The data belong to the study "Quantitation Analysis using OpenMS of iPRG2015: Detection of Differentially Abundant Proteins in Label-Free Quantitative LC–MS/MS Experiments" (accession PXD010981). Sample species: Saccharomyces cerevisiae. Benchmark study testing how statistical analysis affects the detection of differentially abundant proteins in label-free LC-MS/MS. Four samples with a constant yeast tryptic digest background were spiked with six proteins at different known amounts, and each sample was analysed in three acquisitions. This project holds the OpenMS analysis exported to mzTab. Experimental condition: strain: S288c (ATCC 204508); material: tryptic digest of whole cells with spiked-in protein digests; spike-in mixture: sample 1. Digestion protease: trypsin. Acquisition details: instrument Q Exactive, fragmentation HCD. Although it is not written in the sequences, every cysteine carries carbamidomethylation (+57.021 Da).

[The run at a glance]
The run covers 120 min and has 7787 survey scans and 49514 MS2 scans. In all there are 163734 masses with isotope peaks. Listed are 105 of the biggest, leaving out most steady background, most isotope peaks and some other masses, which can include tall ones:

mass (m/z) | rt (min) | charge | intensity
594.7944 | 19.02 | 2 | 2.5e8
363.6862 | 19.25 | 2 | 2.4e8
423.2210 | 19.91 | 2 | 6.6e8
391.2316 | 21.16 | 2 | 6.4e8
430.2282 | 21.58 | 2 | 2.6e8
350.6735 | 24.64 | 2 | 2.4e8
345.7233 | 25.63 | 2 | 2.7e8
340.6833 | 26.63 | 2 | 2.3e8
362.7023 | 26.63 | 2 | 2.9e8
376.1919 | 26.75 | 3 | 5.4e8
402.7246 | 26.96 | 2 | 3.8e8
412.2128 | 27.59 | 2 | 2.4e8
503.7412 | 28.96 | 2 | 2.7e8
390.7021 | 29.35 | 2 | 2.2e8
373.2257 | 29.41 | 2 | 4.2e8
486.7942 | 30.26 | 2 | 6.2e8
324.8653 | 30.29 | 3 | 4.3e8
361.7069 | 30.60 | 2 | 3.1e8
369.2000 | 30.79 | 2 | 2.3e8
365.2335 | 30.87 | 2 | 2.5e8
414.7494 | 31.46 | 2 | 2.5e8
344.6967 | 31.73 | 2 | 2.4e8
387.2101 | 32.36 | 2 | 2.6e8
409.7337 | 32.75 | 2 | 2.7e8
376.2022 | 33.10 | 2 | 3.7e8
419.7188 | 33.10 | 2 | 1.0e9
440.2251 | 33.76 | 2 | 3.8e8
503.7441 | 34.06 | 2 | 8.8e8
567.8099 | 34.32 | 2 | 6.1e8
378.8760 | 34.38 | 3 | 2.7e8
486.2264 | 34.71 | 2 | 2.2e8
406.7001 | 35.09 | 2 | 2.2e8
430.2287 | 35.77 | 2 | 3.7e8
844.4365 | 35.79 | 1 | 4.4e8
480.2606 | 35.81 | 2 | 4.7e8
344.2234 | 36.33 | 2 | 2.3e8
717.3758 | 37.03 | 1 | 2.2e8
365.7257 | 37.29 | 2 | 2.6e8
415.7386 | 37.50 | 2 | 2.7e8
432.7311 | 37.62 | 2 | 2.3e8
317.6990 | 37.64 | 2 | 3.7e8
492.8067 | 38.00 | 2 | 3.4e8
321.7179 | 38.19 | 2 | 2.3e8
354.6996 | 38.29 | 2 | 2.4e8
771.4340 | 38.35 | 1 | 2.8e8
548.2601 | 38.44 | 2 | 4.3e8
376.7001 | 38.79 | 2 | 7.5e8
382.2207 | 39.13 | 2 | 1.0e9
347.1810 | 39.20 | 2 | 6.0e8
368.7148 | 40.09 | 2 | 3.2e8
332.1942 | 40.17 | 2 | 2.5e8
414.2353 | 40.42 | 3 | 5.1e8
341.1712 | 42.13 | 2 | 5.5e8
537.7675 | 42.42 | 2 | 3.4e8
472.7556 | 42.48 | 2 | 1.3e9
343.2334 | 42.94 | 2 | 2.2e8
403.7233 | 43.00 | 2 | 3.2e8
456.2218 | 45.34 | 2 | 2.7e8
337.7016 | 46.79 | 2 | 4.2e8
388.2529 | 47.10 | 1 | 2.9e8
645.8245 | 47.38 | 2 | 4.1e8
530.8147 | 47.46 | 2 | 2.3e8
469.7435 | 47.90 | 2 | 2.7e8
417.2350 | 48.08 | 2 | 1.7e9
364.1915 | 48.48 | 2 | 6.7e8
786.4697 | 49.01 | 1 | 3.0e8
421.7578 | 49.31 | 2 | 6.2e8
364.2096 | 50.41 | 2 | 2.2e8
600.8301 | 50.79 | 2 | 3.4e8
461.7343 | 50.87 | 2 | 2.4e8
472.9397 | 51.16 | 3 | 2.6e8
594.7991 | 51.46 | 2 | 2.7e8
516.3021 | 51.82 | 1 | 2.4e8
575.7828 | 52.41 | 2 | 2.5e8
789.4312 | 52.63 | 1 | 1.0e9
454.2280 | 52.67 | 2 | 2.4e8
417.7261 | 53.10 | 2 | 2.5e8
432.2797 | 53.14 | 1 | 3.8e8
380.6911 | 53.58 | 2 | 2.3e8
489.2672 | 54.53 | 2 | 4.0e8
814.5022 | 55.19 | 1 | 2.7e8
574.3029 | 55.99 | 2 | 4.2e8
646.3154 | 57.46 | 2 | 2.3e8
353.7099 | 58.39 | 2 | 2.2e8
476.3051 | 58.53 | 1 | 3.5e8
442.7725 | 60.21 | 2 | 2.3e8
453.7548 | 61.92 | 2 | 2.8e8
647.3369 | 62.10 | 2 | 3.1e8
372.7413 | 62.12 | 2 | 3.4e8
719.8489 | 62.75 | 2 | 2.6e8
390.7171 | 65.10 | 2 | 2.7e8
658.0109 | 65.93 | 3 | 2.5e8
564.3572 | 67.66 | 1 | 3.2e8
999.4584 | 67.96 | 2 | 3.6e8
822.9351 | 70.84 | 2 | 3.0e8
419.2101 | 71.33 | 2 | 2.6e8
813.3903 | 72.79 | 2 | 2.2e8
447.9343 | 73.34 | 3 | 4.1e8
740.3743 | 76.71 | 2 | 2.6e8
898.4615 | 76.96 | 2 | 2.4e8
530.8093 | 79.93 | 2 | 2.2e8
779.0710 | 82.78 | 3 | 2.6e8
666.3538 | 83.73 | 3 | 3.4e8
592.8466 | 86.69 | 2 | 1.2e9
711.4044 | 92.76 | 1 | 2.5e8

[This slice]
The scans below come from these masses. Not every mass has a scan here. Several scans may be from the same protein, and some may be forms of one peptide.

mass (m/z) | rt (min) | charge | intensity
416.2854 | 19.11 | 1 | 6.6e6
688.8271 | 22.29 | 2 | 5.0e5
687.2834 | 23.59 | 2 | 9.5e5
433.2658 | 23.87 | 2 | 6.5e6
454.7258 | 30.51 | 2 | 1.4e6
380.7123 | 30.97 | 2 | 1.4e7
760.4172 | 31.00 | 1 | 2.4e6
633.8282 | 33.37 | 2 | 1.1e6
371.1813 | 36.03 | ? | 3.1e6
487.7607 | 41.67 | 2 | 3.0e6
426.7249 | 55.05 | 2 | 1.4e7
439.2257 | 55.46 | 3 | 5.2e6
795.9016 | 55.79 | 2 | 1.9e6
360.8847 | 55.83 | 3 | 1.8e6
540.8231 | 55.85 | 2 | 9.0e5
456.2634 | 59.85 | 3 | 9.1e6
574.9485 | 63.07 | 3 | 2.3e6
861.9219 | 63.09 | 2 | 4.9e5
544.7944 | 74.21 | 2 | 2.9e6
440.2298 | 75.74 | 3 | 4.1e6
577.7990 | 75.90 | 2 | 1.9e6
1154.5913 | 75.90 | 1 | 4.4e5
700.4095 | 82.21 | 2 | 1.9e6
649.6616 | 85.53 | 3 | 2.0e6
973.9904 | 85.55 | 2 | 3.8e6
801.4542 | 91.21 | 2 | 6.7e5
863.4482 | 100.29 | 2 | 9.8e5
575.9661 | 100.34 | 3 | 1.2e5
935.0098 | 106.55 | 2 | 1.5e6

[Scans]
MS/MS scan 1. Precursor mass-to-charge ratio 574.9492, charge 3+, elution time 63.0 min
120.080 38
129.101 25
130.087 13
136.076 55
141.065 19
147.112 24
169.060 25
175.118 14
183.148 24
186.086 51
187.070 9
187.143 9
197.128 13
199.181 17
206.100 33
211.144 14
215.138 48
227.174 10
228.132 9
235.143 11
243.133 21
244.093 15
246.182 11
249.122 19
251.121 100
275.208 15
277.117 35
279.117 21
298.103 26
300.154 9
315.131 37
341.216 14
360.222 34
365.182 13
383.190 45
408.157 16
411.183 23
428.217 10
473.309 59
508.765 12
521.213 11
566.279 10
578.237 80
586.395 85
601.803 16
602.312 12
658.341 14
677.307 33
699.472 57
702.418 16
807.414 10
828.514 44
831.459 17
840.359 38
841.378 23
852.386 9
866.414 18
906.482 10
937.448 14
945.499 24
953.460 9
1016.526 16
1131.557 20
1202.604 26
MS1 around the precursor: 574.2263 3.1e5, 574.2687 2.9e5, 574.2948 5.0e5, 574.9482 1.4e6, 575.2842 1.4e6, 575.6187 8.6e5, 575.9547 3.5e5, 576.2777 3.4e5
Proposed sequence: MFEIADANEENALKK
P(correct): 99%
Close rivals: nothing close
Assignments:
120.080 38 immonium F
129.101 25 y1-H2O
130.087 13 y1-NH3
136.076 55 n/a
141.065 19 n/a
147.112 24 y1
169.060 25 n/a
175.118 14 n/a
183.148 24 n/a
186.086 51 n/a
187.070 9 n/a
187.143 9 n/a
197.128 13 n/a
199.181 17 n/a
206.100 33 n/a
211.144 14 n/a
215.138 48 n/a
227.174 10 n/a
228.132 9 n/a
235.143 11 n/a
243.133 21 n/a
244.093 15 n/a
246.182 11 n/a
249.122 19 n/a
251.121 100 a2
275.208 15 y2
277.117 35 n/a
279.117 21 b2
298.103 26 n/a
300.154 9 int IAD
315.131 37 int ANE
341.216 14 n/a
360.222 34 n/a
365.182 13 n/a
383.190 45 n/a
408.157 16 b3
411.183 23 n/a
428.217 10 n/a
473.309 59 n/a
508.765 12 y9 2+
521.213 11 n/a
566.279 10 y10 2+
578.237 80 n/a
586.395 85 n/a
601.803 16 y11 2+
602.312 12 n/a
658.341 14 y12 2+
677.307 33 n/a
699.472 57 n/a
702.418 16 y6
807.414 10 n/a
828.514 44 n/a
831.459 17 y7
840.359 38 n/a
841.378 23 n/a
852.386 9 n/a
866.414 18 n/a
906.482 10 n/a
937.448 14 n/a
945.499 24 y8
953.460 9 n/a
1016.526 16 y9
1131.557 20 y10
1202.604 26 y11

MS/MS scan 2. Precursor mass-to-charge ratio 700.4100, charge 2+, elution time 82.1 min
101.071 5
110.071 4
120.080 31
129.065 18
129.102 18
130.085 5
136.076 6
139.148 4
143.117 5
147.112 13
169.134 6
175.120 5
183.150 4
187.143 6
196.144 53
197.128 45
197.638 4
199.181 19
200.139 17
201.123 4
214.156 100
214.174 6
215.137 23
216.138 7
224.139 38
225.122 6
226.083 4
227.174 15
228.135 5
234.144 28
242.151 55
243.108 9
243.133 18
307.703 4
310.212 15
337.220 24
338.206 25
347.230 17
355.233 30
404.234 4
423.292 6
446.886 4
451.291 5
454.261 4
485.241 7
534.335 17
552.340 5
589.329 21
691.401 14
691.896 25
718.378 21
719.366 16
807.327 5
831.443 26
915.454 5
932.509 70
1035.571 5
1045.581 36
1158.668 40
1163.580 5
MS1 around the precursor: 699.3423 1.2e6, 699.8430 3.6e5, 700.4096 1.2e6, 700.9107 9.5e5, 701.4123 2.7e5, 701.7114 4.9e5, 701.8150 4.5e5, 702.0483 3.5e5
Proposed sequence: QILLTLENQISK
P(correct): 99%
Close rivals: nothing close
Assignments:
101.071 5 a1
110.071 4 n/a
120.080 31 n/a
129.065 18 n/a
129.102 18 y1-H2O
130.085 5 y1-NH3
136.076 6 n/a
139.148 4 n/a
143.117 5 n/a
147.112 13 y1
169.134 6 n/a
175.120 5 n/a
183.150 4 n/a
187.143 6 int LT-CO
196.144 53 n/a
197.128 45 int LT-H2O
197.638 4 n/a
199.181 19 int IL-CO
200.139 17 n/a
201.123 4 int IS
214.156 100 a2
214.174 6 n/a
215.137 23 int LT
216.138 7 y2-H2O
224.139 38 b2-H2O
225.122 6 b2-NH3
226.083 4 n/a
227.174 15 int IL
228.135 5 n/a
234.144 28 y2
242.151 55 b2
243.108 9 int NQ
243.133 18 int LE
307.703 4 n/a
310.212 15 n/a
337.220 24 b3-H2O
338.206 25 b3-NH3
347.230 17 y3
355.233 30 b3
404.234 4 n/a
423.292 6 n/a
446.886 4 n/a
451.291 5 b4-NH3
454.261 4 n/a
485.241 7 n/a
534.335 17 n/a
552.340 5 b5-NH3
589.329 21 y5
691.401 14 precursor-H2O 2+
691.896 25 precursor-NH3 2+
718.378 21 y6
719.366 16 n/a
807.327 5 n/a
831.443 26 y7
915.454 5 n/a
932.509 70 y8
1035.571 5 b9-H2O
1045.581 36 y9
1158.668 40 y10
1163.580 5 n/a

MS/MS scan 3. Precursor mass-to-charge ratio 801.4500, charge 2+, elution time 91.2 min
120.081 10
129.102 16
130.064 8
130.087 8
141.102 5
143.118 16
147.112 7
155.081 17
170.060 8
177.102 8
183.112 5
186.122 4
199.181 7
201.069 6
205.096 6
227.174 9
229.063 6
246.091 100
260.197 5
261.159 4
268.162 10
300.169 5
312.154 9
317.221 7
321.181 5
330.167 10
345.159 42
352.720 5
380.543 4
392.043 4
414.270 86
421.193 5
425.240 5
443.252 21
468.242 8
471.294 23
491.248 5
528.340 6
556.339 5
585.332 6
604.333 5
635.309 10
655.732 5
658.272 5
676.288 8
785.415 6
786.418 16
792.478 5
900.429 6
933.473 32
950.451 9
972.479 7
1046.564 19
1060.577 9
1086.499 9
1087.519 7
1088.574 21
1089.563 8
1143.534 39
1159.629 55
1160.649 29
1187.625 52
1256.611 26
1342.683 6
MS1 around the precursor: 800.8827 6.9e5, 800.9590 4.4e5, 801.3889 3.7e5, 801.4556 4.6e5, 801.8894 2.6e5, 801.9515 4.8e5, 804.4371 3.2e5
Proposed sequence: LSELLIFSNNPNLK
P(correct): 99%
Close rivals: nothing close
Assignments:
120.081 10 immonium F
129.102 16 y1-H2O
130.064 8 n/a
130.087 8 y1-NH3
141.102 5 n/a
143.118 16 n/a
147.112 7 y1
155.081 17 n/a
170.060 8 n/a
177.102 8 n/a
183.112 5 b2-H2O
186.122 4 n/a
199.181 7 n/a
201.069 6 n/a
205.096 6 n/a
227.174 9 n/a
229.063 6 n/a
246.091 100 n/a
260.197 5 y2
261.159 4 n/a
268.162 10 n/a
300.169 5 n/a
312.154 9 b3-H2O
317.221 7 n/a
321.181 5 n/a
330.167 10 b3
345.159 42 n/a
352.720 5 n/a
380.543 4 n/a
392.043 4 n/a
414.270 86 n/a
421.193 5 n/a
425.240 5 b4-H2O
443.252 21 b4
468.242 8 n/a
471.294 23 y4
491.248 5 n/a
528.340 6 a5
556.339 5 b5
585.332 6 y5
604.333 5 n/a
635.309 10 n/a
655.732 5 n/a
658.272 5 n/a
676.288 8 n/a
785.415 6 n/a
786.418 16 y7
792.478 5 n/a
900.429 6 n/a
933.473 32 y8
950.451 9 n/a
972.479 7 n/a
1046.564 19 y9
1060.577 9 n/a
1086.499 9 n/a
1087.519 7 n/a
1088.574 21 n/a
1089.563 8 n/a
1143.534 39 n/a
1159.629 55 y10
1160.649 29 n/a
1187.625 52 n/a
1256.611 26 n/a
1342.683 6 b12
Probable second peptide in the scan: MNVIGGEDFGIFSSK, charge 2, m/z 800.89; its peaks: 246.091: b2, 345.159: b3, 468.242: y4, 785.415: y7, 1143.534: y11, 1256.611: y12

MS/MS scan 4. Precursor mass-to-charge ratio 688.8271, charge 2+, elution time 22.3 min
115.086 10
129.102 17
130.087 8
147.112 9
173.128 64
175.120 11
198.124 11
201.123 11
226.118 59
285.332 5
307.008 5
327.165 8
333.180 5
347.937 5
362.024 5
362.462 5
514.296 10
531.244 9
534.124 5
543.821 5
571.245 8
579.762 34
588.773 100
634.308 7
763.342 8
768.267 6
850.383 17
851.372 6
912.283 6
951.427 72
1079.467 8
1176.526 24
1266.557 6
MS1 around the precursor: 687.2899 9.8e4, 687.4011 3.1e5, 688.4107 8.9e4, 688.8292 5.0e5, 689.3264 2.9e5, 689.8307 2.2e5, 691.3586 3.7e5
Proposed sequence: TVPQTSEQETEK
P(correct): 99%
Close rivals: nothing close
Assignments:
115.086 10 n/a
129.102 17 y1-H2O
130.087 8 y1-NH3
147.112 9 y1
173.128 64 a2
175.120 11 n/a
198.124 11 int PQ-CO
201.123 11 b2
226.118 59 int PQ
285.332 5 n/a
307.008 5 n/a
327.165 8 int PQT
333.180 5 n/a
347.937 5 n/a
362.024 5 n/a
362.462 5 n/a
514.296 10 n/a
531.244 9 y9-H2O 2+
534.124 5 n/a
543.821 5 n/a
571.245 8 n/a
579.762 34 y10-H2O 2+
588.773 100 y10 2+
634.308 7 y5
763.342 8 y6
768.267 6 n/a
850.383 17 y7
851.372 6 n/a
912.283 6 n/a
951.427 72 y8
1079.467 8 y9
1176.526 24 y10
1266.557 6 n/a

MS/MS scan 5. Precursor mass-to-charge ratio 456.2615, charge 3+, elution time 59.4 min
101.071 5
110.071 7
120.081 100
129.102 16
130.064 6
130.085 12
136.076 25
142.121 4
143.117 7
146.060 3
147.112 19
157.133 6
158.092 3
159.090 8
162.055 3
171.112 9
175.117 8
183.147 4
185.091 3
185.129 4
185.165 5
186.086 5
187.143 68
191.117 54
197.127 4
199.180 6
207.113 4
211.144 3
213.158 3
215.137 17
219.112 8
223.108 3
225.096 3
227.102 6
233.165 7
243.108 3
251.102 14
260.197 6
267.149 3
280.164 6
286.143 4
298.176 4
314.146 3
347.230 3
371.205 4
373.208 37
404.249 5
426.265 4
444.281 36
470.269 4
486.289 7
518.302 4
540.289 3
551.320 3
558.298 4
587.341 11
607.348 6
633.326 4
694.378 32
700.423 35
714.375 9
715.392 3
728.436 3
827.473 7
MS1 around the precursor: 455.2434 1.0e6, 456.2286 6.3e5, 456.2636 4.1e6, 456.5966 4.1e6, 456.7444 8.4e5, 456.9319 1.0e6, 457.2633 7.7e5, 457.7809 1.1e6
Proposed sequence: unknown

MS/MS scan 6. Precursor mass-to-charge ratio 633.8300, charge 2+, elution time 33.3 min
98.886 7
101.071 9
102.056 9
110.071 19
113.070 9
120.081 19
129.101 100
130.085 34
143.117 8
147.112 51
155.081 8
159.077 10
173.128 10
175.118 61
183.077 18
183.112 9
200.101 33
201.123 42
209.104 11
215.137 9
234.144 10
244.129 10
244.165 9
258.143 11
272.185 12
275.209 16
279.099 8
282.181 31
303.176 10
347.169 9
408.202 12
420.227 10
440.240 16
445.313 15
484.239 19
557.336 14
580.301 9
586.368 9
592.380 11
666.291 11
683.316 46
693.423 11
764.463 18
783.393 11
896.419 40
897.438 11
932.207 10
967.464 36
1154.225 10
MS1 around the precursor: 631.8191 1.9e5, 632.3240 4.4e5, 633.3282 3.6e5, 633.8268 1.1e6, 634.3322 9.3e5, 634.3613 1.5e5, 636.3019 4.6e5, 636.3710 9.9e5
Proposed sequence: LSVANVNEHQR
P(correct): 99%
Close rivals: nothing close
Assignments:
98.886 7 n/a
101.071 9 immonium Q
102.056 9 immonium E
110.071 19 immonium H
113.070 9 n/a
120.081 19 n/a
129.101 100 n/a
130.085 34 n/a
143.117 8 n/a
147.112 51 n/a
155.081 8 n/a
159.077 10 n/a
173.128 10 a2
175.118 61 y1
183.077 18 n/a
183.112 9 b2-H2O
200.101 33 n/a
201.123 42 b2
209.104 11 n/a
215.137 9 n/a
234.144 10 n/a
244.129 10 n/a
244.165 9 n/a
258.143 11 int SVA
272.185 12 n/a
275.209 16 n/a
279.099 8 n/a
282.181 31 b3-H2O
303.176 10 y2
347.169 9 n/a
408.202 12 n/a
420.227 10 n/a
440.240 16 y3
445.313 15 n/a
484.239 19 y8 2+
557.336 14 n/a
580.301 9 n/a
586.368 9 n/a
592.380 11 n/a
666.291 11 y5-NH3
683.316 46 y5
693.423 11 n/a
764.463 18 n/a
783.393 11 n/a
896.419 40 y7
897.438 11 n/a
932.207 10 n/a
967.464 36 y8
1154.225 10 n/a

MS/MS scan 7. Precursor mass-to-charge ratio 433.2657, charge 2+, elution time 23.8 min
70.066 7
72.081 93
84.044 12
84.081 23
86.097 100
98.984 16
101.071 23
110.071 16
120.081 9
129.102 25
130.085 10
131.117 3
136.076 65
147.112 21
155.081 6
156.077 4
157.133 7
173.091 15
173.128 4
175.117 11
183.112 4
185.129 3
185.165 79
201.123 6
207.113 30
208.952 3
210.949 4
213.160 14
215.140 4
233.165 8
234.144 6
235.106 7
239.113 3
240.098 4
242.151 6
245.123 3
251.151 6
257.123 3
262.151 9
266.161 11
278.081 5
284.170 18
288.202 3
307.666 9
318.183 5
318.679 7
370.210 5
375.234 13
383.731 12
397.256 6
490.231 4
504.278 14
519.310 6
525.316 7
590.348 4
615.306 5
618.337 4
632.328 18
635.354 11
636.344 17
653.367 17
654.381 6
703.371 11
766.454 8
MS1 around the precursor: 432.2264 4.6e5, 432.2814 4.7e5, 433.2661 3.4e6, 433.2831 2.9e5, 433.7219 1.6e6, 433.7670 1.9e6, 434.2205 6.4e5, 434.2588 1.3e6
Proposed sequence: VLQQLHK
P(correct): 99%
Close rivals: nothing close
Assignments:
70.066 7 n/a
72.081 93 immonium V
84.044 12 immonium Q-NH3
84.081 23 immonium K-NH3
86.097 100 immonium L/I
98.984 16 n/a
101.071 23 immonium Q
110.071 16 immonium H
120.081 9 n/a
129.102 25 y1-H2O
130.085 10 y1-NH3
131.117 3 n/a
136.076 65 n/a
147.112 21 y1
155.081 6 n/a
156.077 4 n/a
157.133 7 n/a
173.091 15 n/a
173.128 4 n/a
175.117 11 n/a
183.112 4 n/a
185.129 3 n/a
185.165 79 a2
201.123 6 n/a
207.113 30 n/a
208.952 3 n/a
210.949 4 n/a
213.160 14 b2
215.140 4 n/a
233.165 8 n/a
234.144 6 n/a
235.106 7 n/a
239.113 3 n/a
240.098 4 n/a
242.151 6 int LQ
245.123 3 n/a
251.151 6 int LH
257.123 3 int QQ
262.151 9 n/a
266.161 11 y2-H2O
278.081 5 n/a
284.170 18 y2
288.202 3 n/a
307.666 9 n/a
318.183 5 n/a
318.679 7 y5-NH3 2+
370.210 5 int LQQ
375.234 13 n/a
383.731 12 y6 2+
397.256 6 y3
490.231 4 n/a
504.278 14 n/a
519.310 6 n/a
525.316 7 y4
590.348 4 n/a
615.306 5 n/a
618.337 4 n/a
632.328 18 n/a
635.354 11 n/a
636.344 17 y5-NH3
653.367 17 y5
654.381 6 n/a
703.371 11 n/a
766.454 8 y6

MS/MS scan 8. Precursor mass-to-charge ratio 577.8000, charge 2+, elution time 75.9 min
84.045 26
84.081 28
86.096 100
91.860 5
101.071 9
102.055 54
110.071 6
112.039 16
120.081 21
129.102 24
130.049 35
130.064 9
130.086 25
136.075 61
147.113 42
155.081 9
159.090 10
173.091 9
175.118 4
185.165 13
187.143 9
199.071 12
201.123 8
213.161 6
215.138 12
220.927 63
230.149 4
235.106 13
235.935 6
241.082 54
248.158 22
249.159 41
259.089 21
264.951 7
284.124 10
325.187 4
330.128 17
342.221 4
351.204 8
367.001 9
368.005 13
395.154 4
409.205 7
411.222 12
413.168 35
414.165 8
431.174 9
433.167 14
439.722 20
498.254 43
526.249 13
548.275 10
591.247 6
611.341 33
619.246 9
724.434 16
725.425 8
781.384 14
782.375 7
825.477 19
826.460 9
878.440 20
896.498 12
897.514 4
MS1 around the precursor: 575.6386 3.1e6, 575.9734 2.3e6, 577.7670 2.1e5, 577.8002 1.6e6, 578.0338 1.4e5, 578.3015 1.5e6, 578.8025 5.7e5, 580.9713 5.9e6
Proposed sequence: [Acetyl]-SEATLLSYTK
P(correct): 99%
Close rivals: nothing close
Assignments:
84.045 26 immonium E-H2O
84.081 28 immonium K-NH3
86.096 100 immonium L/I
91.860 5 n/a
101.071 9 n/a
102.055 54 a1
110.071 6 n/a
112.039 16 n/a
120.081 21 n/a
129.102 24 y1-H2O
130.049 35 b1
130.064 9 n/a
130.086 25 y1-NH3
136.075 61 immonium Y
147.113 42 y1
155.081 9 int AT-H2O
159.090 10 n/a
173.091 9 int AT
175.118 4 n/a
185.165 13 n/a
187.143 9 int TL-CO
199.071 12 n/a
201.123 8 int LS
213.161 6 n/a
215.138 12 int TL
220.927 63 n/a
230.149 4 y2-H2O
235.106 13 n/a
235.935 6 n/a
241.082 54 b2-H2O
248.158 22 y2
249.159 41 n/a
259.089 21 b2
264.951 7 n/a
284.124 10 n/a
325.187 4 n/a
330.128 17 b3
342.221 4 n/a
351.204 8 n/a
367.001 9 n/a
368.005 13 n/a
395.154 4 n/a
409.205 7 n/a
411.222 12 y3
413.168 35 b4-H2O
414.165 8 n/a
431.174 9 b4
433.167 14 n/a
439.722 20 n/a
498.254 43 y4
526.249 13 b5-H2O
548.275 10 n/a
591.247 6 n/a
611.341 33 y5
619.246 9 n/a
724.434 16 y6
725.425 8 n/a
781.384 14 n/a
782.375 7 n/a
825.477 19 y7
826.460 9 n/a
878.440 20 n/a
896.498 12 y8
897.514 4 n/a

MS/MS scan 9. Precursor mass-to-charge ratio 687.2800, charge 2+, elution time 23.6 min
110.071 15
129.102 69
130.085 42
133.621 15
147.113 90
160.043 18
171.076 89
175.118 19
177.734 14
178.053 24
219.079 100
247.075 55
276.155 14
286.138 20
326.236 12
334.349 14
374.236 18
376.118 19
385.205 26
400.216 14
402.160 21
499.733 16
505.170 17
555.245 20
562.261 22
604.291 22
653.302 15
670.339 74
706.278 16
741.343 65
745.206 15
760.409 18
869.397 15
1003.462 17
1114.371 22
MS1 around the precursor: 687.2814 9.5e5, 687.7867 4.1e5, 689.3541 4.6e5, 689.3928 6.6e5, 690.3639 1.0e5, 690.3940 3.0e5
Proposed sequence: DMEEQHDDNIK
P(correct): 90%
Close rivals: nothing close
Assignments:
110.071 15 immonium H
129.102 69 y1-H2O
130.085 42 y1-NH3
133.621 15 n/a
147.113 90 y1
160.043 18 n/a
171.076 89 n/a
175.118 19 n/a
177.734 14 n/a
178.053 24 n/a
219.079 100 a2
247.075 55 b2
276.155 14 n/a
286.138 20 n/a
326.236 12 n/a
334.349 14 n/a
374.236 18 y3
376.118 19 b3
385.205 26 n/a
400.216 14 n/a
402.160 21 n/a
499.733 16 y8 2+
505.170 17 n/a
555.245 20 y9-H2O 2+
562.261 22 n/a
604.291 22 y5
653.302 15 n/a
670.339 74 n/a
706.278 16 n/a
741.343 65 y6
745.206 15 n/a
760.409 18 n/a
869.397 15 y7
1003.462 17 n/a
1114.371 22 b9

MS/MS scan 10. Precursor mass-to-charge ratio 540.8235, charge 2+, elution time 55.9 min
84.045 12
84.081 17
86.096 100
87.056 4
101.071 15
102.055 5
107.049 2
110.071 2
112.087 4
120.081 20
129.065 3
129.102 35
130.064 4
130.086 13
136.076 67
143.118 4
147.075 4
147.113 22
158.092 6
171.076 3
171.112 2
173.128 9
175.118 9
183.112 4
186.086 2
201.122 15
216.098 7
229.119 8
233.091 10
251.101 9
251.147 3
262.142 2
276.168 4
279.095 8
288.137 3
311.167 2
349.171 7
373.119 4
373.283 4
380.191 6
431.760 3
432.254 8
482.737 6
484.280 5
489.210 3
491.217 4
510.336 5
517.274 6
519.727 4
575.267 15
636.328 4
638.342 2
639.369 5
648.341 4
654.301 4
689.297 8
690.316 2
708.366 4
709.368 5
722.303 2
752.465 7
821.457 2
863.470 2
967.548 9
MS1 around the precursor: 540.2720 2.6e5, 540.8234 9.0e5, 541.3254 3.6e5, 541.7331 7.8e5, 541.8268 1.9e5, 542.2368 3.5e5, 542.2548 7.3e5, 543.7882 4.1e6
Proposed sequence: ISQLEHILK
P(correct): 99%
Close rivals: nothing close
Assignments:
84.045 12 immonium E-H2O
84.081 17 immonium K-NH3
86.096 100 immonium L/I
87.056 4 n/a
101.071 15 immonium Q
102.055 5 immonium E
107.049 2 n/a
110.071 2 immonium H
112.087 4 n/a
120.081 20 n/a
129.065 3 n/a
129.102 35 y1-H2O
130.064 4 n/a
130.086 13 y1-NH3
136.076 67 n/a
143.118 4 n/a
147.075 4 n/a
147.113 22 y1
158.092 6 n/a
171.076 3 n/a
171.112 2 n/a
173.128 9 a2
175.118 9 n/a
183.112 4 b2-H2O
186.086 2 n/a
201.122 15 b2
216.098 7 n/a
229.119 8 n/a
233.091 10 n/a
251.101 9 n/a
251.147 3 n/a
262.142 2 n/a
276.168 4 n/a
279.095 8 n/a
288.137 3 n/a
311.167 2 b3-H2O
349.171 7 n/a
373.119 4 n/a
373.283 4 y3
380.191 6 int LEH
431.760 3 y7-H2O 2+
432.254 8 y7-NH3 2+
482.737 6 n/a
484.280 5 y8 2+
489.210 3 n/a
491.217 4 n/a
510.336 5 y4
517.274 6 n/a
519.727 4 n/a
575.267 15 n/a
636.328 4 n/a
638.342 2 n/a
639.369 5 n/a
648.341 4 n/a
654.301 4 n/a
689.297 8 n/a
690.316 2 n/a
708.366 4 b6
709.368 5 n/a
722.303 2 n/a
752.465 7 y6
821.457 2 b7
863.470 2 n/a
967.548 9 y8

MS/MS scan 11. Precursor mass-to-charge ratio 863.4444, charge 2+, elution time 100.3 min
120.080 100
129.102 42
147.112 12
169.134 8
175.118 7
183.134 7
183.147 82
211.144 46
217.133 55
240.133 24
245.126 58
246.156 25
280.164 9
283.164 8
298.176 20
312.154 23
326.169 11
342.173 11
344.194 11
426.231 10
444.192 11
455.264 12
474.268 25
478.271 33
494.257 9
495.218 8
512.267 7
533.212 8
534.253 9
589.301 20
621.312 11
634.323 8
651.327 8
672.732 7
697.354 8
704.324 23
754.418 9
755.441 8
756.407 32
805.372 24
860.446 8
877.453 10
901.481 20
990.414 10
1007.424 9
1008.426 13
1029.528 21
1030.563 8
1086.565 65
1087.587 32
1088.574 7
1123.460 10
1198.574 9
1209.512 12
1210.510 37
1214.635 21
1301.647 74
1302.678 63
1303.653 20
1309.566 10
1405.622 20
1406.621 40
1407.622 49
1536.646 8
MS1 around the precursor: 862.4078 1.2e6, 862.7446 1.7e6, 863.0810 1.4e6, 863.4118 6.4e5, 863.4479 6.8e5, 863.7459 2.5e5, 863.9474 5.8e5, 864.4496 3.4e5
Proposed sequence: VDPLSQGGAFYISMIK
P(correct): 99%
Close rivals: nothing close
Assignments:
120.080 100 immonium F
129.102 42 y1-H2O
147.112 12 y1
169.134 8 n/a
175.118 7 n/a
183.134 7 n/a
183.147 82 n/a
211.144 46 n/a
217.133 55 n/a
240.133 24 n/a
245.126 58 n/a
246.156 25 n/a
280.164 9 int PLS-H2O
283.164 8 n/a
298.176 20 int PLS
312.154 23 b3
326.169 11 int DPL
342.173 11 n/a
344.194 11 n/a
426.231 10 int PLSQ
444.192 11 n/a
455.264 12 n/a
474.268 25 n/a
478.271 33 y4
494.257 9 b5-H2O
495.218 8 n/a
512.267 7 b5
533.212 8 n/a
534.253 9 n/a
589.301 20 n/a
621.312 11 n/a
634.323 8 n/a
651.327 8 y12 2+
672.732 7 n/a
697.354 8 b7
704.324 23 n/a
754.418 9 y6
755.441 8 n/a
756.407 32 y14 2+
805.372 24 n/a
860.446 8 n/a
877.453 10 n/a
901.481 20 y7
990.414 10 n/a
1007.424 9 n/a
1008.426 13 n/a
1029.528 21 y9
1030.563 8 n/a
1086.565 65 y10
1087.587 32 n/a
1088.574 7 n/a
1123.460 10 n/a
1198.574 9 n/a
1209.512 12 n/a
1210.510 37 n/a
1214.635 21 y11
1301.647 74 y12
1302.678 63 n/a
1303.653 20 n/a
1309.566 10 n/a
1405.622 20 n/a
1406.621 40 n/a
1407.622 49 n/a
1536.646 8 n/a

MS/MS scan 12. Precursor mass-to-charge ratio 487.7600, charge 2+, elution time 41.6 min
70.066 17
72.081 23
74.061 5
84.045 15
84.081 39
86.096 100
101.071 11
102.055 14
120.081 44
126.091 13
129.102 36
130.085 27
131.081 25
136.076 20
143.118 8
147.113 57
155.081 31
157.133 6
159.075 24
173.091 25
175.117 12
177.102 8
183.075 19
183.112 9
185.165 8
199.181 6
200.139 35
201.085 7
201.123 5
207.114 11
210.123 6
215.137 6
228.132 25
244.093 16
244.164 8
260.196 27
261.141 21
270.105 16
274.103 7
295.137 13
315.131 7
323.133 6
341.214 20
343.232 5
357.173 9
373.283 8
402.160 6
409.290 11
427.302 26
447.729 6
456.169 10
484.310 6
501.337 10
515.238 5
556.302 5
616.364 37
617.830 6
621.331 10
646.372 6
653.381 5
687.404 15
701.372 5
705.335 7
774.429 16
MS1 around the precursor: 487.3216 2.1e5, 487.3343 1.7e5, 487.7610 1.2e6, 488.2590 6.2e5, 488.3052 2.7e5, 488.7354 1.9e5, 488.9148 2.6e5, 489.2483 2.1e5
Proposed sequence: EASADQILK
P(correct): 99%
Close rivals: nothing close
Assignments:
70.066 17 n/a
72.081 23 n/a
74.061 5 n/a
84.045 15 immonium E-H2O
84.081 39 immonium K-NH3
86.096 100 immonium L/I
101.071 11 immonium Q
102.055 14 a1
120.081 44 n/a
126.091 13 n/a
129.102 36 y1-H2O
130.085 27 y1-NH3
131.081 25 n/a
136.076 20 n/a
143.118 8 n/a
147.113 57 y1
155.081 31 n/a
157.133 6 n/a
159.075 24 n/a
173.091 25 a2
175.117 12 n/a
177.102 8 n/a
183.075 19 b2-H2O
183.112 9 n/a
185.165 8 n/a
199.181 6 n/a
200.139 35 n/a
201.085 7 b2
201.123 5 n/a
207.114 11 n/a
210.123 6 n/a
215.137 6 n/a
228.132 25 n/a
244.093 16 n/a
244.164 8 n/a
260.196 27 y2
261.141 21 n/a
270.105 16 b3-H2O
274.103 7 int SAD
295.137 13 n/a
315.131 7 int ADQ
323.133 6 n/a
341.214 20 n/a
343.232 5 n/a
357.173 9 int DQI
373.283 8 y3
402.160 6 int SADQ
409.290 11 n/a
427.302 26 n/a
447.729 6 n/a
456.169 10 b5-H2O
484.310 6 y4-NH3
501.337 10 y4
515.238 5 n/a
556.302 5 n/a
616.364 37 y5
617.830 6 n/a
621.331 10 n/a
646.372 6 n/a
653.381 5 n/a
687.404 15 y6
701.372 5 n/a
705.335 7 n/a
774.429 16 y7

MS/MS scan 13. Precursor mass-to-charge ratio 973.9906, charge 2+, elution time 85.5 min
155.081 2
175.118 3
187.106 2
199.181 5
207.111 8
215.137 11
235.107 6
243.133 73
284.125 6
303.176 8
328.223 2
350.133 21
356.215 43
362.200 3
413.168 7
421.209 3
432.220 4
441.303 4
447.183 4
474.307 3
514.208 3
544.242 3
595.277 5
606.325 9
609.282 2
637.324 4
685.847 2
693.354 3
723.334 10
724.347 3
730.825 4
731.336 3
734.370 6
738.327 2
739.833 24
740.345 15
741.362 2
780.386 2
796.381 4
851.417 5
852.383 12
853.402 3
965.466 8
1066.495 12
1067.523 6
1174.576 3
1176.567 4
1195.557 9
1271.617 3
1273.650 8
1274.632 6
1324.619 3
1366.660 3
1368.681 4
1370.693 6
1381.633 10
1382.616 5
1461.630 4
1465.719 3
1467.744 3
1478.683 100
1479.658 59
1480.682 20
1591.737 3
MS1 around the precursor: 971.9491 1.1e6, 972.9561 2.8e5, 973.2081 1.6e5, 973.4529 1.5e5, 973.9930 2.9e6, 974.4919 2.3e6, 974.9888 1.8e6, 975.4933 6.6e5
Proposed sequence: LEIIPGEETLEQYEQR
P(correct): 99%
Close rivals: nothing close
Assignments:
155.081 2 int PG
175.118 3 y1
187.106 2 n/a
199.181 5 n/a
207.111 8 n/a
215.137 11 a2
235.107 6 n/a
243.133 73 b2
284.125 6 int PGE
303.176 8 y2
328.223 2 a3
350.133 21 n/a
356.215 43 b3
362.200 3 n/a
413.168 7 int PGEE
421.209 3 n/a
432.220 4 y3
441.303 4 n/a
447.183 4 n/a
474.307 3 n/a
514.208 3 n/a
544.242 3 n/a
595.277 5 y4
606.325 9 n/a
609.282 2 n/a
637.324 4 n/a
685.847 2 n/a
693.354 3 n/a
723.334 10 y5
724.347 3 n/a
730.825 4 y12-H2O 2+
731.336 3 y12-NH3 2+
734.370 6 n/a
738.327 2 n/a
739.833 24 y12 2+
740.345 15 n/a
741.362 2 n/a
780.386 2 n/a
796.381 4 y13 2+
851.417 5 n/a
852.383 12 y6
853.402 3 n/a
965.466 8 y7
1066.495 12 y8
1067.523 6 n/a
1174.576 3 n/a
1176.567 4 n/a
1195.557 9 y9
1271.617 3 n/a
1273.650 8 n/a
1274.632 6 n/a
1324.619 3 y10
1366.660 3 n/a
1368.681 4 n/a
1370.693 6 n/a
1381.633 10 y11
1382.616 5 n/a
1461.630 4 y12-NH3
1465.719 3 n/a
1467.744 3 n/a
1478.683 100 y12
1479.658 59 n/a
1480.682 20 n/a
1591.737 3 y13

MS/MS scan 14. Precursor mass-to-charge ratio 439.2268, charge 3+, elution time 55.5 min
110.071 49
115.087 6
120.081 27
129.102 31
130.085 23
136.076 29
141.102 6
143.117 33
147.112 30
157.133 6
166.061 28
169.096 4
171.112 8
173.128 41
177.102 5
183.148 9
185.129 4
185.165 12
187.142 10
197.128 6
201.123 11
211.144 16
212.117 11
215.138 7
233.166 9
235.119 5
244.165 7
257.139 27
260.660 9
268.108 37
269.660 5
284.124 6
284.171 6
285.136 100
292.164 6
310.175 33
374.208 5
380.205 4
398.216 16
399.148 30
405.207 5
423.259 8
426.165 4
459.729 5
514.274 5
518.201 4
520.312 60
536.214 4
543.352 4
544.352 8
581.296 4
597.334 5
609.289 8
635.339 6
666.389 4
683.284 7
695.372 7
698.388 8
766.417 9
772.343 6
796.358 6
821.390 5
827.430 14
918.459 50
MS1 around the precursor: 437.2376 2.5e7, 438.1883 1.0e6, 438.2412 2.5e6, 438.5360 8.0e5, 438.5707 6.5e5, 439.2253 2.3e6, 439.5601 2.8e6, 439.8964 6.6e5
Proposed sequence: IFHPADDPLYK
P(correct): 99%
Close rivals: nothing close
Assignments:
110.071 49 immonium H
115.087 6 n/a
120.081 27 immonium F
129.102 31 y1-H2O
130.085 23 y1-NH3
136.076 29 immonium Y
141.102 6 n/a
143.117 33 n/a
147.112 30 y1
157.133 6 n/a
166.061 28 n/a
169.096 4 n/a
171.112 8 n/a
173.128 41 n/a
177.102 5 n/a
183.148 9 n/a
185.129 4 n/a
185.165 12 n/a
187.142 10 n/a
197.128 6 n/a
201.123 11 n/a
211.144 16 n/a
212.117 11 n/a
215.138 7 n/a
233.166 9 a2
235.119 5 n/a
244.165 7 n/a
257.139 27 n/a
260.660 9 y4 2+
268.108 37 n/a
269.660 5 n/a
284.124 6 int PAD
284.171 6 n/a
285.136 100 n/a
292.164 6 y2-H2O
310.175 33 y2
374.208 5 int PLY
380.205 4 b3-H2O
398.216 16 b3
399.148 30 int PADD
405.207 5 n/a
423.259 8 y3
426.165 4 n/a
459.729 5 y8 2+
514.274 5 n/a
518.201 4 n/a
520.312 60 y4
536.214 4 n/a
543.352 4 n/a
544.352 8 n/a
581.296 4 n/a
597.334 5 n/a
609.289 8 int PADDPL
635.339 6 y5
666.389 4 n/a
683.284 7 n/a
695.372 7 n/a
698.388 8 n/a
766.417 9 n/a
772.343 6 n/a
796.358 6 b7
821.390 5 y7
827.430 14 n/a
918.459 50 y8

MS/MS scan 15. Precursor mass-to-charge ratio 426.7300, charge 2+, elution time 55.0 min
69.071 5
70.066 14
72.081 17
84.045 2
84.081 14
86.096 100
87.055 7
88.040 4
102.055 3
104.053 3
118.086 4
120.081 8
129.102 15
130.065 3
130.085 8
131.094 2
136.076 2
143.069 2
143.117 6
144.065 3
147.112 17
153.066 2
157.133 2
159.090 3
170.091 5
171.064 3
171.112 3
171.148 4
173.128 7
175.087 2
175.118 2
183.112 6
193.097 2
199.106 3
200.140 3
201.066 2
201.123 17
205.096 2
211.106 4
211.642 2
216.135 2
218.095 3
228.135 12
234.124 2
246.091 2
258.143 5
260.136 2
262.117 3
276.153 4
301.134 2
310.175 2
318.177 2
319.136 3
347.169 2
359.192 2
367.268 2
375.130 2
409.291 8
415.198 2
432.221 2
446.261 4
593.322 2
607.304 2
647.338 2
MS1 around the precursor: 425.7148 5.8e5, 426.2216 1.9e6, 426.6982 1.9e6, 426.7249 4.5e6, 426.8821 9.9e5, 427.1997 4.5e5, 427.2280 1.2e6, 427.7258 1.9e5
Proposed sequence: none found

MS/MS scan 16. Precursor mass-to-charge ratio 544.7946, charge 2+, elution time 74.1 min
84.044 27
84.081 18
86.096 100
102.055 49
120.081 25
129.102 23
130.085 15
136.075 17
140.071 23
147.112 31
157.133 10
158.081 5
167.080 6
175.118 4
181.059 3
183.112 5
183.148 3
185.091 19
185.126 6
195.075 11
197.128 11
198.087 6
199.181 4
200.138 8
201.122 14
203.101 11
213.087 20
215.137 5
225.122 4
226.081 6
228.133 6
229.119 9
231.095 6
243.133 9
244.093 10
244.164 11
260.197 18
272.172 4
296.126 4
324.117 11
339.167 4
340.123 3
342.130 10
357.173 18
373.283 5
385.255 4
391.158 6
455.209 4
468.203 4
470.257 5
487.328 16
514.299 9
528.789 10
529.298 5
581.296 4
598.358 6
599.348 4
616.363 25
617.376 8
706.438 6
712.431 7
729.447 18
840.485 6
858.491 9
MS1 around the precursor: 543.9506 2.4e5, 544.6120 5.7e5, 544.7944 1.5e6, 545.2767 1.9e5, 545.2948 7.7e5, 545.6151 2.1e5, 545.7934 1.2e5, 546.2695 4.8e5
Proposed sequence: ETELENLLK
P(correct): 99%
Close rivals: nothing close
Assignments:
84.044 27 immonium E-H2O
84.081 18 immonium K-NH3
86.096 100 immonium L/I
102.055 49 a1
120.081 25 n/a
129.102 23 y1-H2O
130.085 15 y1-NH3
136.075 17 n/a
140.071 23 n/a
147.112 31 y1
157.133 10 n/a
158.081 5 n/a
167.080 6 n/a
175.118 4 n/a
181.059 3 n/a
183.112 5 n/a
183.148 3 n/a
185.091 19 n/a
185.126 6 n/a
195.075 11 n/a
197.128 11 n/a
198.087 6 n/a
199.181 4 n/a
200.138 8 int NL-CO
201.122 14 n/a
203.101 11 a2
213.087 20 b2-H2O
215.137 5 int EL-CO
225.122 4 int EL-H2O
226.081 6 int EN-H2O
228.133 6 int NL
229.119 9 n/a
231.095 6 b2
243.133 9 int EL
244.093 10 int EN
244.164 11 y4 2+
260.197 18 y2
272.172 4 n/a
296.126 4 n/a
324.117 11 n/a
339.167 4 int LEN-H2O
340.123 3 n/a
342.130 10 b3-H2O
357.173 18 int LEN
373.283 5 y3
385.255 4 n/a
391.158 6 n/a
455.209 4 b4-H2O
468.203 4 n/a
470.257 5 int LENL
487.328 16 y4
514.299 9 n/a
528.789 10 n/a
529.298 5 n/a
581.296 4 n/a
598.358 6 y5-H2O
599.348 4 y5-NH3
616.363 25 y5
617.376 8 n/a
706.438 6 n/a
712.431 7 y6-NH3
729.447 18 y6
840.485 6 y7-H2O
858.491 9 y7

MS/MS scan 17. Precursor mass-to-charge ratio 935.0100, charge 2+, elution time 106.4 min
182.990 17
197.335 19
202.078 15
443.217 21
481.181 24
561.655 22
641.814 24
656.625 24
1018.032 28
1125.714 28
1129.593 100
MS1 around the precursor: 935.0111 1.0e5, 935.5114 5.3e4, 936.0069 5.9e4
Proposed sequence: no reliable match

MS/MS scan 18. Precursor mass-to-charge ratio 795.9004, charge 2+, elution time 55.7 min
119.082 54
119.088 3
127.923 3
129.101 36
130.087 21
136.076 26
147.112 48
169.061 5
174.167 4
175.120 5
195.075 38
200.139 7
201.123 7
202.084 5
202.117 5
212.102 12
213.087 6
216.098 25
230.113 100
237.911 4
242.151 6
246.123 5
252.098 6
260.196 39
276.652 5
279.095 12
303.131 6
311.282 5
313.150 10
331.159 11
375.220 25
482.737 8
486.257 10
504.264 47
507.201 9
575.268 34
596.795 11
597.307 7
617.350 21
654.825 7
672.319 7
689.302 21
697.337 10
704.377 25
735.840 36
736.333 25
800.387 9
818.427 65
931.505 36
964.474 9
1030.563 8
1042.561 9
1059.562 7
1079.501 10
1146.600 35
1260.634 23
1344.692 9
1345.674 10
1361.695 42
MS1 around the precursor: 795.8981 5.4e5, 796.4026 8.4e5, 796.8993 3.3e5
Proposed sequence: TQTNSQINSIEDIK
P(correct): 99%
Close rivals: nothing close
Assignments:
119.082 54 n/a
119.088 3 n/a
127.923 3 n/a
129.101 36 y1-H2O
130.087 21 y1-NH3
136.076 26 n/a
147.112 48 y1
169.061 5 n/a
174.167 4 n/a
175.120 5 n/a
195.075 38 n/a
200.139 7 n/a
201.123 7 int SI
202.084 5 n/a
202.117 5 a2
212.102 12 b2-H2O
213.087 6 b2-NH3
216.098 25 int TN
230.113 100 b2
237.911 4 n/a
242.151 6 int QI
246.123 5 n/a
252.098 6 n/a
260.196 39 y2
276.652 5 n/a
279.095 12 n/a
303.131 6 int TNS
311.282 5 n/a
313.150 10 b3-H2O
331.159 11 b3
375.220 25 y3
482.737 8 n/a
486.257 10 y4-H2O
504.264 47 y4
507.201 9 n/a
575.268 34 n/a
596.795 11 n/a
597.307 7 n/a
617.350 21 y5
654.825 7 n/a
672.319 7 n/a
689.302 21 n/a
697.337 10 n/a
704.377 25 y6
735.840 36 n/a
736.333 25 n/a
800.387 9 n/a
818.427 65 y7
931.505 36 y8
964.474 9 n/a
1030.563 8 n/a
1042.561 9 n/a
1059.562 7 y9
1079.501 10 n/a
1146.600 35 y10
1260.634 23 y11
1344.692 9 n/a
1345.674 10 n/a
1361.695 42 y12

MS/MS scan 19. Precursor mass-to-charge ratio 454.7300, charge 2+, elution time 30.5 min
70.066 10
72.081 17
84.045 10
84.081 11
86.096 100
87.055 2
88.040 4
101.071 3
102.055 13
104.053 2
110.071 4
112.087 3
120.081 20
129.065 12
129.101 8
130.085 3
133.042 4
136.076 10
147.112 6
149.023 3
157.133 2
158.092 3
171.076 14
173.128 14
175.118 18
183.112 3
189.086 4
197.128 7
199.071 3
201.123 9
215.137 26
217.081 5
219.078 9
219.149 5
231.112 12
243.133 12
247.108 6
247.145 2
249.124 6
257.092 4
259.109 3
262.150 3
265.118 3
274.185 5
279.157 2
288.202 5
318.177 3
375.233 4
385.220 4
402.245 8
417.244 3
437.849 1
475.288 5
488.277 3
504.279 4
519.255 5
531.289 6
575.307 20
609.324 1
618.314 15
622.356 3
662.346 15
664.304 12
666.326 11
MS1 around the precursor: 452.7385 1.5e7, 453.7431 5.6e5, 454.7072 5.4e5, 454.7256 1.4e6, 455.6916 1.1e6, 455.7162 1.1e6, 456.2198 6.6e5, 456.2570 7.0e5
Proposed sequence: LEFSNNGK
P(correct): 90%
Close rivals: nothing close
Assignments:
70.066 10 n/a
72.081 17 n/a
84.045 10 immonium E-H2O
84.081 11 immonium K-NH3
86.096 100 immonium L/I
87.055 2 immonium N
88.040 4 n/a
101.071 3 n/a
102.055 13 immonium E
104.053 2 n/a
110.071 4 n/a
112.087 3 n/a
120.081 20 immonium F
129.065 12 n/a
129.101 8 y1-H2O
130.085 3 y1-NH3
133.042 4 n/a
136.076 10 n/a
147.112 6 y1
149.023 3 n/a
157.133 2 n/a
158.092 3 n/a
171.076 14 n/a
173.128 14 n/a
175.118 18 n/a
183.112 3 n/a
189.086 4 n/a
197.128 7 n/a
199.071 3 n/a
201.123 9 n/a
215.137 26 a2
217.081 5 n/a
219.078 9 n/a
219.149 5 n/a
231.112 12 n/a
243.133 12 b2
247.108 6 n/a
247.145 2 n/a
249.124 6 n/a
257.092 4 n/a
259.109 3 n/a
262.150 3 n/a
265.118 3 n/a
274.185 5 n/a
279.157 2 n/a
288.202 5 n/a
318.177 3 y3
375.233 4 n/a
385.220 4 n/a
402.245 8 n/a
417.244 3 n/a
437.849 1 n/a
475.288 5 n/a
488.277 3 n/a
504.279 4 n/a
519.255 5 y5
531.289 6 n/a
575.307 20 n/a
609.324 1 n/a
618.314 15 n/a
622.356 3 n/a
662.346 15 n/a
664.304 12 n/a
666.326 11 y6

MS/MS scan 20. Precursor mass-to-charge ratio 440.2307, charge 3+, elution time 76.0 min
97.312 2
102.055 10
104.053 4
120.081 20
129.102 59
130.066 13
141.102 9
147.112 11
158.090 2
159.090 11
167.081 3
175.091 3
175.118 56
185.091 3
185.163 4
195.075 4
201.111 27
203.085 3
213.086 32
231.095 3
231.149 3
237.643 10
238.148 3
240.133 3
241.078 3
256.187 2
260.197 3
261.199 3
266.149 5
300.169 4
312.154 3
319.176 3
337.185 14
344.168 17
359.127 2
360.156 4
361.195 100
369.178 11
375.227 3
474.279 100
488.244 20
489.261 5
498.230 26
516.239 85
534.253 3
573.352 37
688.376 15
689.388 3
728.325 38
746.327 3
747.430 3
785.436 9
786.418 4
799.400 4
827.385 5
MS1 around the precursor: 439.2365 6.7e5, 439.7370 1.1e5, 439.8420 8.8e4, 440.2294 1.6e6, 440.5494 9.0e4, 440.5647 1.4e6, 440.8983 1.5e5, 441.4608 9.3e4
Proposed sequence: EEKFPDVLWR
P(correct): 99%
Close rivals: nothing close
Assignments:
97.312 2 n/a
102.055 10 a1
104.053 4 n/a
120.081 20 immonium F
129.102 59 n/a
130.066 13 n/a
141.102 9 n/a
147.112 11 n/a
158.090 2 y1-NH3
159.090 11 immonium W
167.081 3 n/a
175.091 3 n/a
175.118 56 y1
185.091 3 b3-H2O 2+
185.163 4 n/a
195.075 4 n/a
201.111 27 n/a
203.085 3 n/a
213.086 32 int PD
231.095 3 a2
231.149 3 n/a
237.643 10 y3 2+
238.148 3 n/a
240.133 3 n/a
241.078 3 b2-H2O
256.187 2 n/a
260.197 3 n/a
261.199 3 n/a
266.149 5 n/a
300.169 4 int LW
312.154 3 int PDV
319.176 3 n/a
337.185 14 n/a
344.168 17 y2-NH3
359.127 2 n/a
360.156 4 int FPD
361.195 100 y2
369.178 11 b3-H2O
375.227 3 n/a
474.279 100 y3
488.244 20 int KFPD
489.261 5 n/a
498.230 26 n/a
516.239 85 b4-H2O
534.253 3 b4
573.352 37 y4
688.376 15 y5
689.388 3 n/a
728.325 38 b6-H2O
746.327 3 b6
747.430 3 n/a
785.436 9 y6
786.418 4 n/a
799.400 4 n/a
827.385 5 b7-H2O

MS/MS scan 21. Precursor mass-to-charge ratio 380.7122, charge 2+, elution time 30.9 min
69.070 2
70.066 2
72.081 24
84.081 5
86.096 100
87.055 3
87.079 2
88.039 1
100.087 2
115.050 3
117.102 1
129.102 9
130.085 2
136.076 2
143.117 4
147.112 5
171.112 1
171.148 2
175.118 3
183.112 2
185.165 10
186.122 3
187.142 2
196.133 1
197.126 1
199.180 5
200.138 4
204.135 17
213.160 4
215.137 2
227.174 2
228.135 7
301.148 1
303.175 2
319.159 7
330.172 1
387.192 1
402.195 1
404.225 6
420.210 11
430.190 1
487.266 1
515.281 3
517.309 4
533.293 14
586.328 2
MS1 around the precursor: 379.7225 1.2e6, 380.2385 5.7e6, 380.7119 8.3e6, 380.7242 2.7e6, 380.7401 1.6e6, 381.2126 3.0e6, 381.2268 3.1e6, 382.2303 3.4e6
Proposed sequence: GGILTDGK
P(correct): 99%
Close rivals: nothing close
Assignments:
69.070 2 n/a
70.066 2 n/a
72.081 24 n/a
84.081 5 immonium K-NH3
86.096 100 immonium L/I
87.055 3 a2
87.079 2 n/a
88.039 1 immonium D
100.087 2 n/a
115.050 3 b2
117.102 1 n/a
129.102 9 y1-H2O
130.085 2 y1-NH3
136.076 2 n/a
143.117 4 int GI-CO
147.112 5 y1
171.112 1 int GI
171.148 2 n/a
175.118 3 n/a
183.112 2 n/a
185.165 10 n/a
186.122 3 y2-H2O
187.142 2 int LT-CO
196.133 1 n/a
197.126 1 int LT-H2O
199.180 5 int IL-CO
200.138 4 a3
204.135 17 y2
213.160 4 n/a
215.137 2 int LT
227.174 2 int IL
228.135 7 b3
301.148 1 y3-H2O
303.175 2 n/a
319.159 7 y3
330.172 1 n/a
387.192 1 n/a
402.195 1 y4-H2O
404.225 6 n/a
420.210 11 y4
430.190 1 n/a
487.266 1 n/a
515.281 3 y5-H2O
517.309 4 n/a
533.293 14 y5
586.328 2 n/a

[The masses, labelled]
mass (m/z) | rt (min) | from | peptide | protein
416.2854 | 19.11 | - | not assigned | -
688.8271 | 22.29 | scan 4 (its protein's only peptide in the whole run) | TVPQTSEQETEK | TY1B-ER2 (or a close relative) (rests on one peptide)
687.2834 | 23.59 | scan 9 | DMEEQHDDNIK | TOP2
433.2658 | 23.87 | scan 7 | VLQQLHK | ADE8
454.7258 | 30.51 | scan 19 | LEFSNNGK | SWD2
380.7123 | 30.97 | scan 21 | GGILTDGK | HSP150 (or a close relative)
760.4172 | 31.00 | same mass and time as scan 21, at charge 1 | GGILTDGK | HSP150 (or a close relative)
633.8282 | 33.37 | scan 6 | LSVANVNEHQR | VPS45
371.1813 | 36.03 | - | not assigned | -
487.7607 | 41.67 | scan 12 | EASADQILK | TOP2
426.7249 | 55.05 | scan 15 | not assigned | -
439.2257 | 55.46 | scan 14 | IFHPADDPLYK | TOP2
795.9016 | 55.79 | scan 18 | TQTNSQINSIEDIK | VPS45
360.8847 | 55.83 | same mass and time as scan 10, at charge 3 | ISQLEHILK | TOP2
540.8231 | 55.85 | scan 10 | ISQLEHILK | TOP2
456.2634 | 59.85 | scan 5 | not assigned | -
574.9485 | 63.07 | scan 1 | MFEIADANEENALKK | TOP2
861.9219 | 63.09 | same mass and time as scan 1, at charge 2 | MFEIADANEENALKK | TOP2
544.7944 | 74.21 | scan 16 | ETELENLLK | TOP2
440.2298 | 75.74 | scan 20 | EEKFPDVLWR | SEC13
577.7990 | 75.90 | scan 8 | [Acetyl]-SEATLLSYTK | TRP4
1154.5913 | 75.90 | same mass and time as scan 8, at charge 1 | [Acetyl]-SEATLLSYTK | TRP4
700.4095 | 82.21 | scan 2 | QILLTLENQISK | RIB5
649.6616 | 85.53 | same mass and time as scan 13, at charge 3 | LEIIPGEETLEQYEQR | ADE8
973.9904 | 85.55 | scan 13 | LEIIPGEETLEQYEQR | ADE8
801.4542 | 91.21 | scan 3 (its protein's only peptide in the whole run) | LSELLIFSNNPNLK | TRS33 (rests on one peptide)
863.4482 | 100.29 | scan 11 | VDPLSQGGAFYISMIK | RIB5
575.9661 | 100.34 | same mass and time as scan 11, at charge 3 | VDPLSQGGAFYISMIK | RIB5
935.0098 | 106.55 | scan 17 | not assigned | -

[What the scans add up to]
- Scans 1, 9, 10, 12, 14 and 16: 6 peptides of DNA topoisomerase 2 (TOP2, P06786). These scans cover residues 15-23, 400-414, 483-491, 794-804, 932-942 and 1140-1148 of its 1428 residues.
- Scans 2 and 11: 2 peptides of Riboflavin synthase (RIB5, P38145). These scans cover residues 158-173 and 204-215 of its 238 residues.
- Scans 6 and 18: 2 peptides of Vacuolar protein sorting-associated protein 45 (VPS45, P38932). These scans cover residues 21-31 and 312-325 of its 577 residues.
- Scans 7 and 13: 2 peptides of Phosphoribosylglycinamide formyltransferase (ADE8, P04161). These scans cover residues 177-192 and 208-214 of its 214 residues.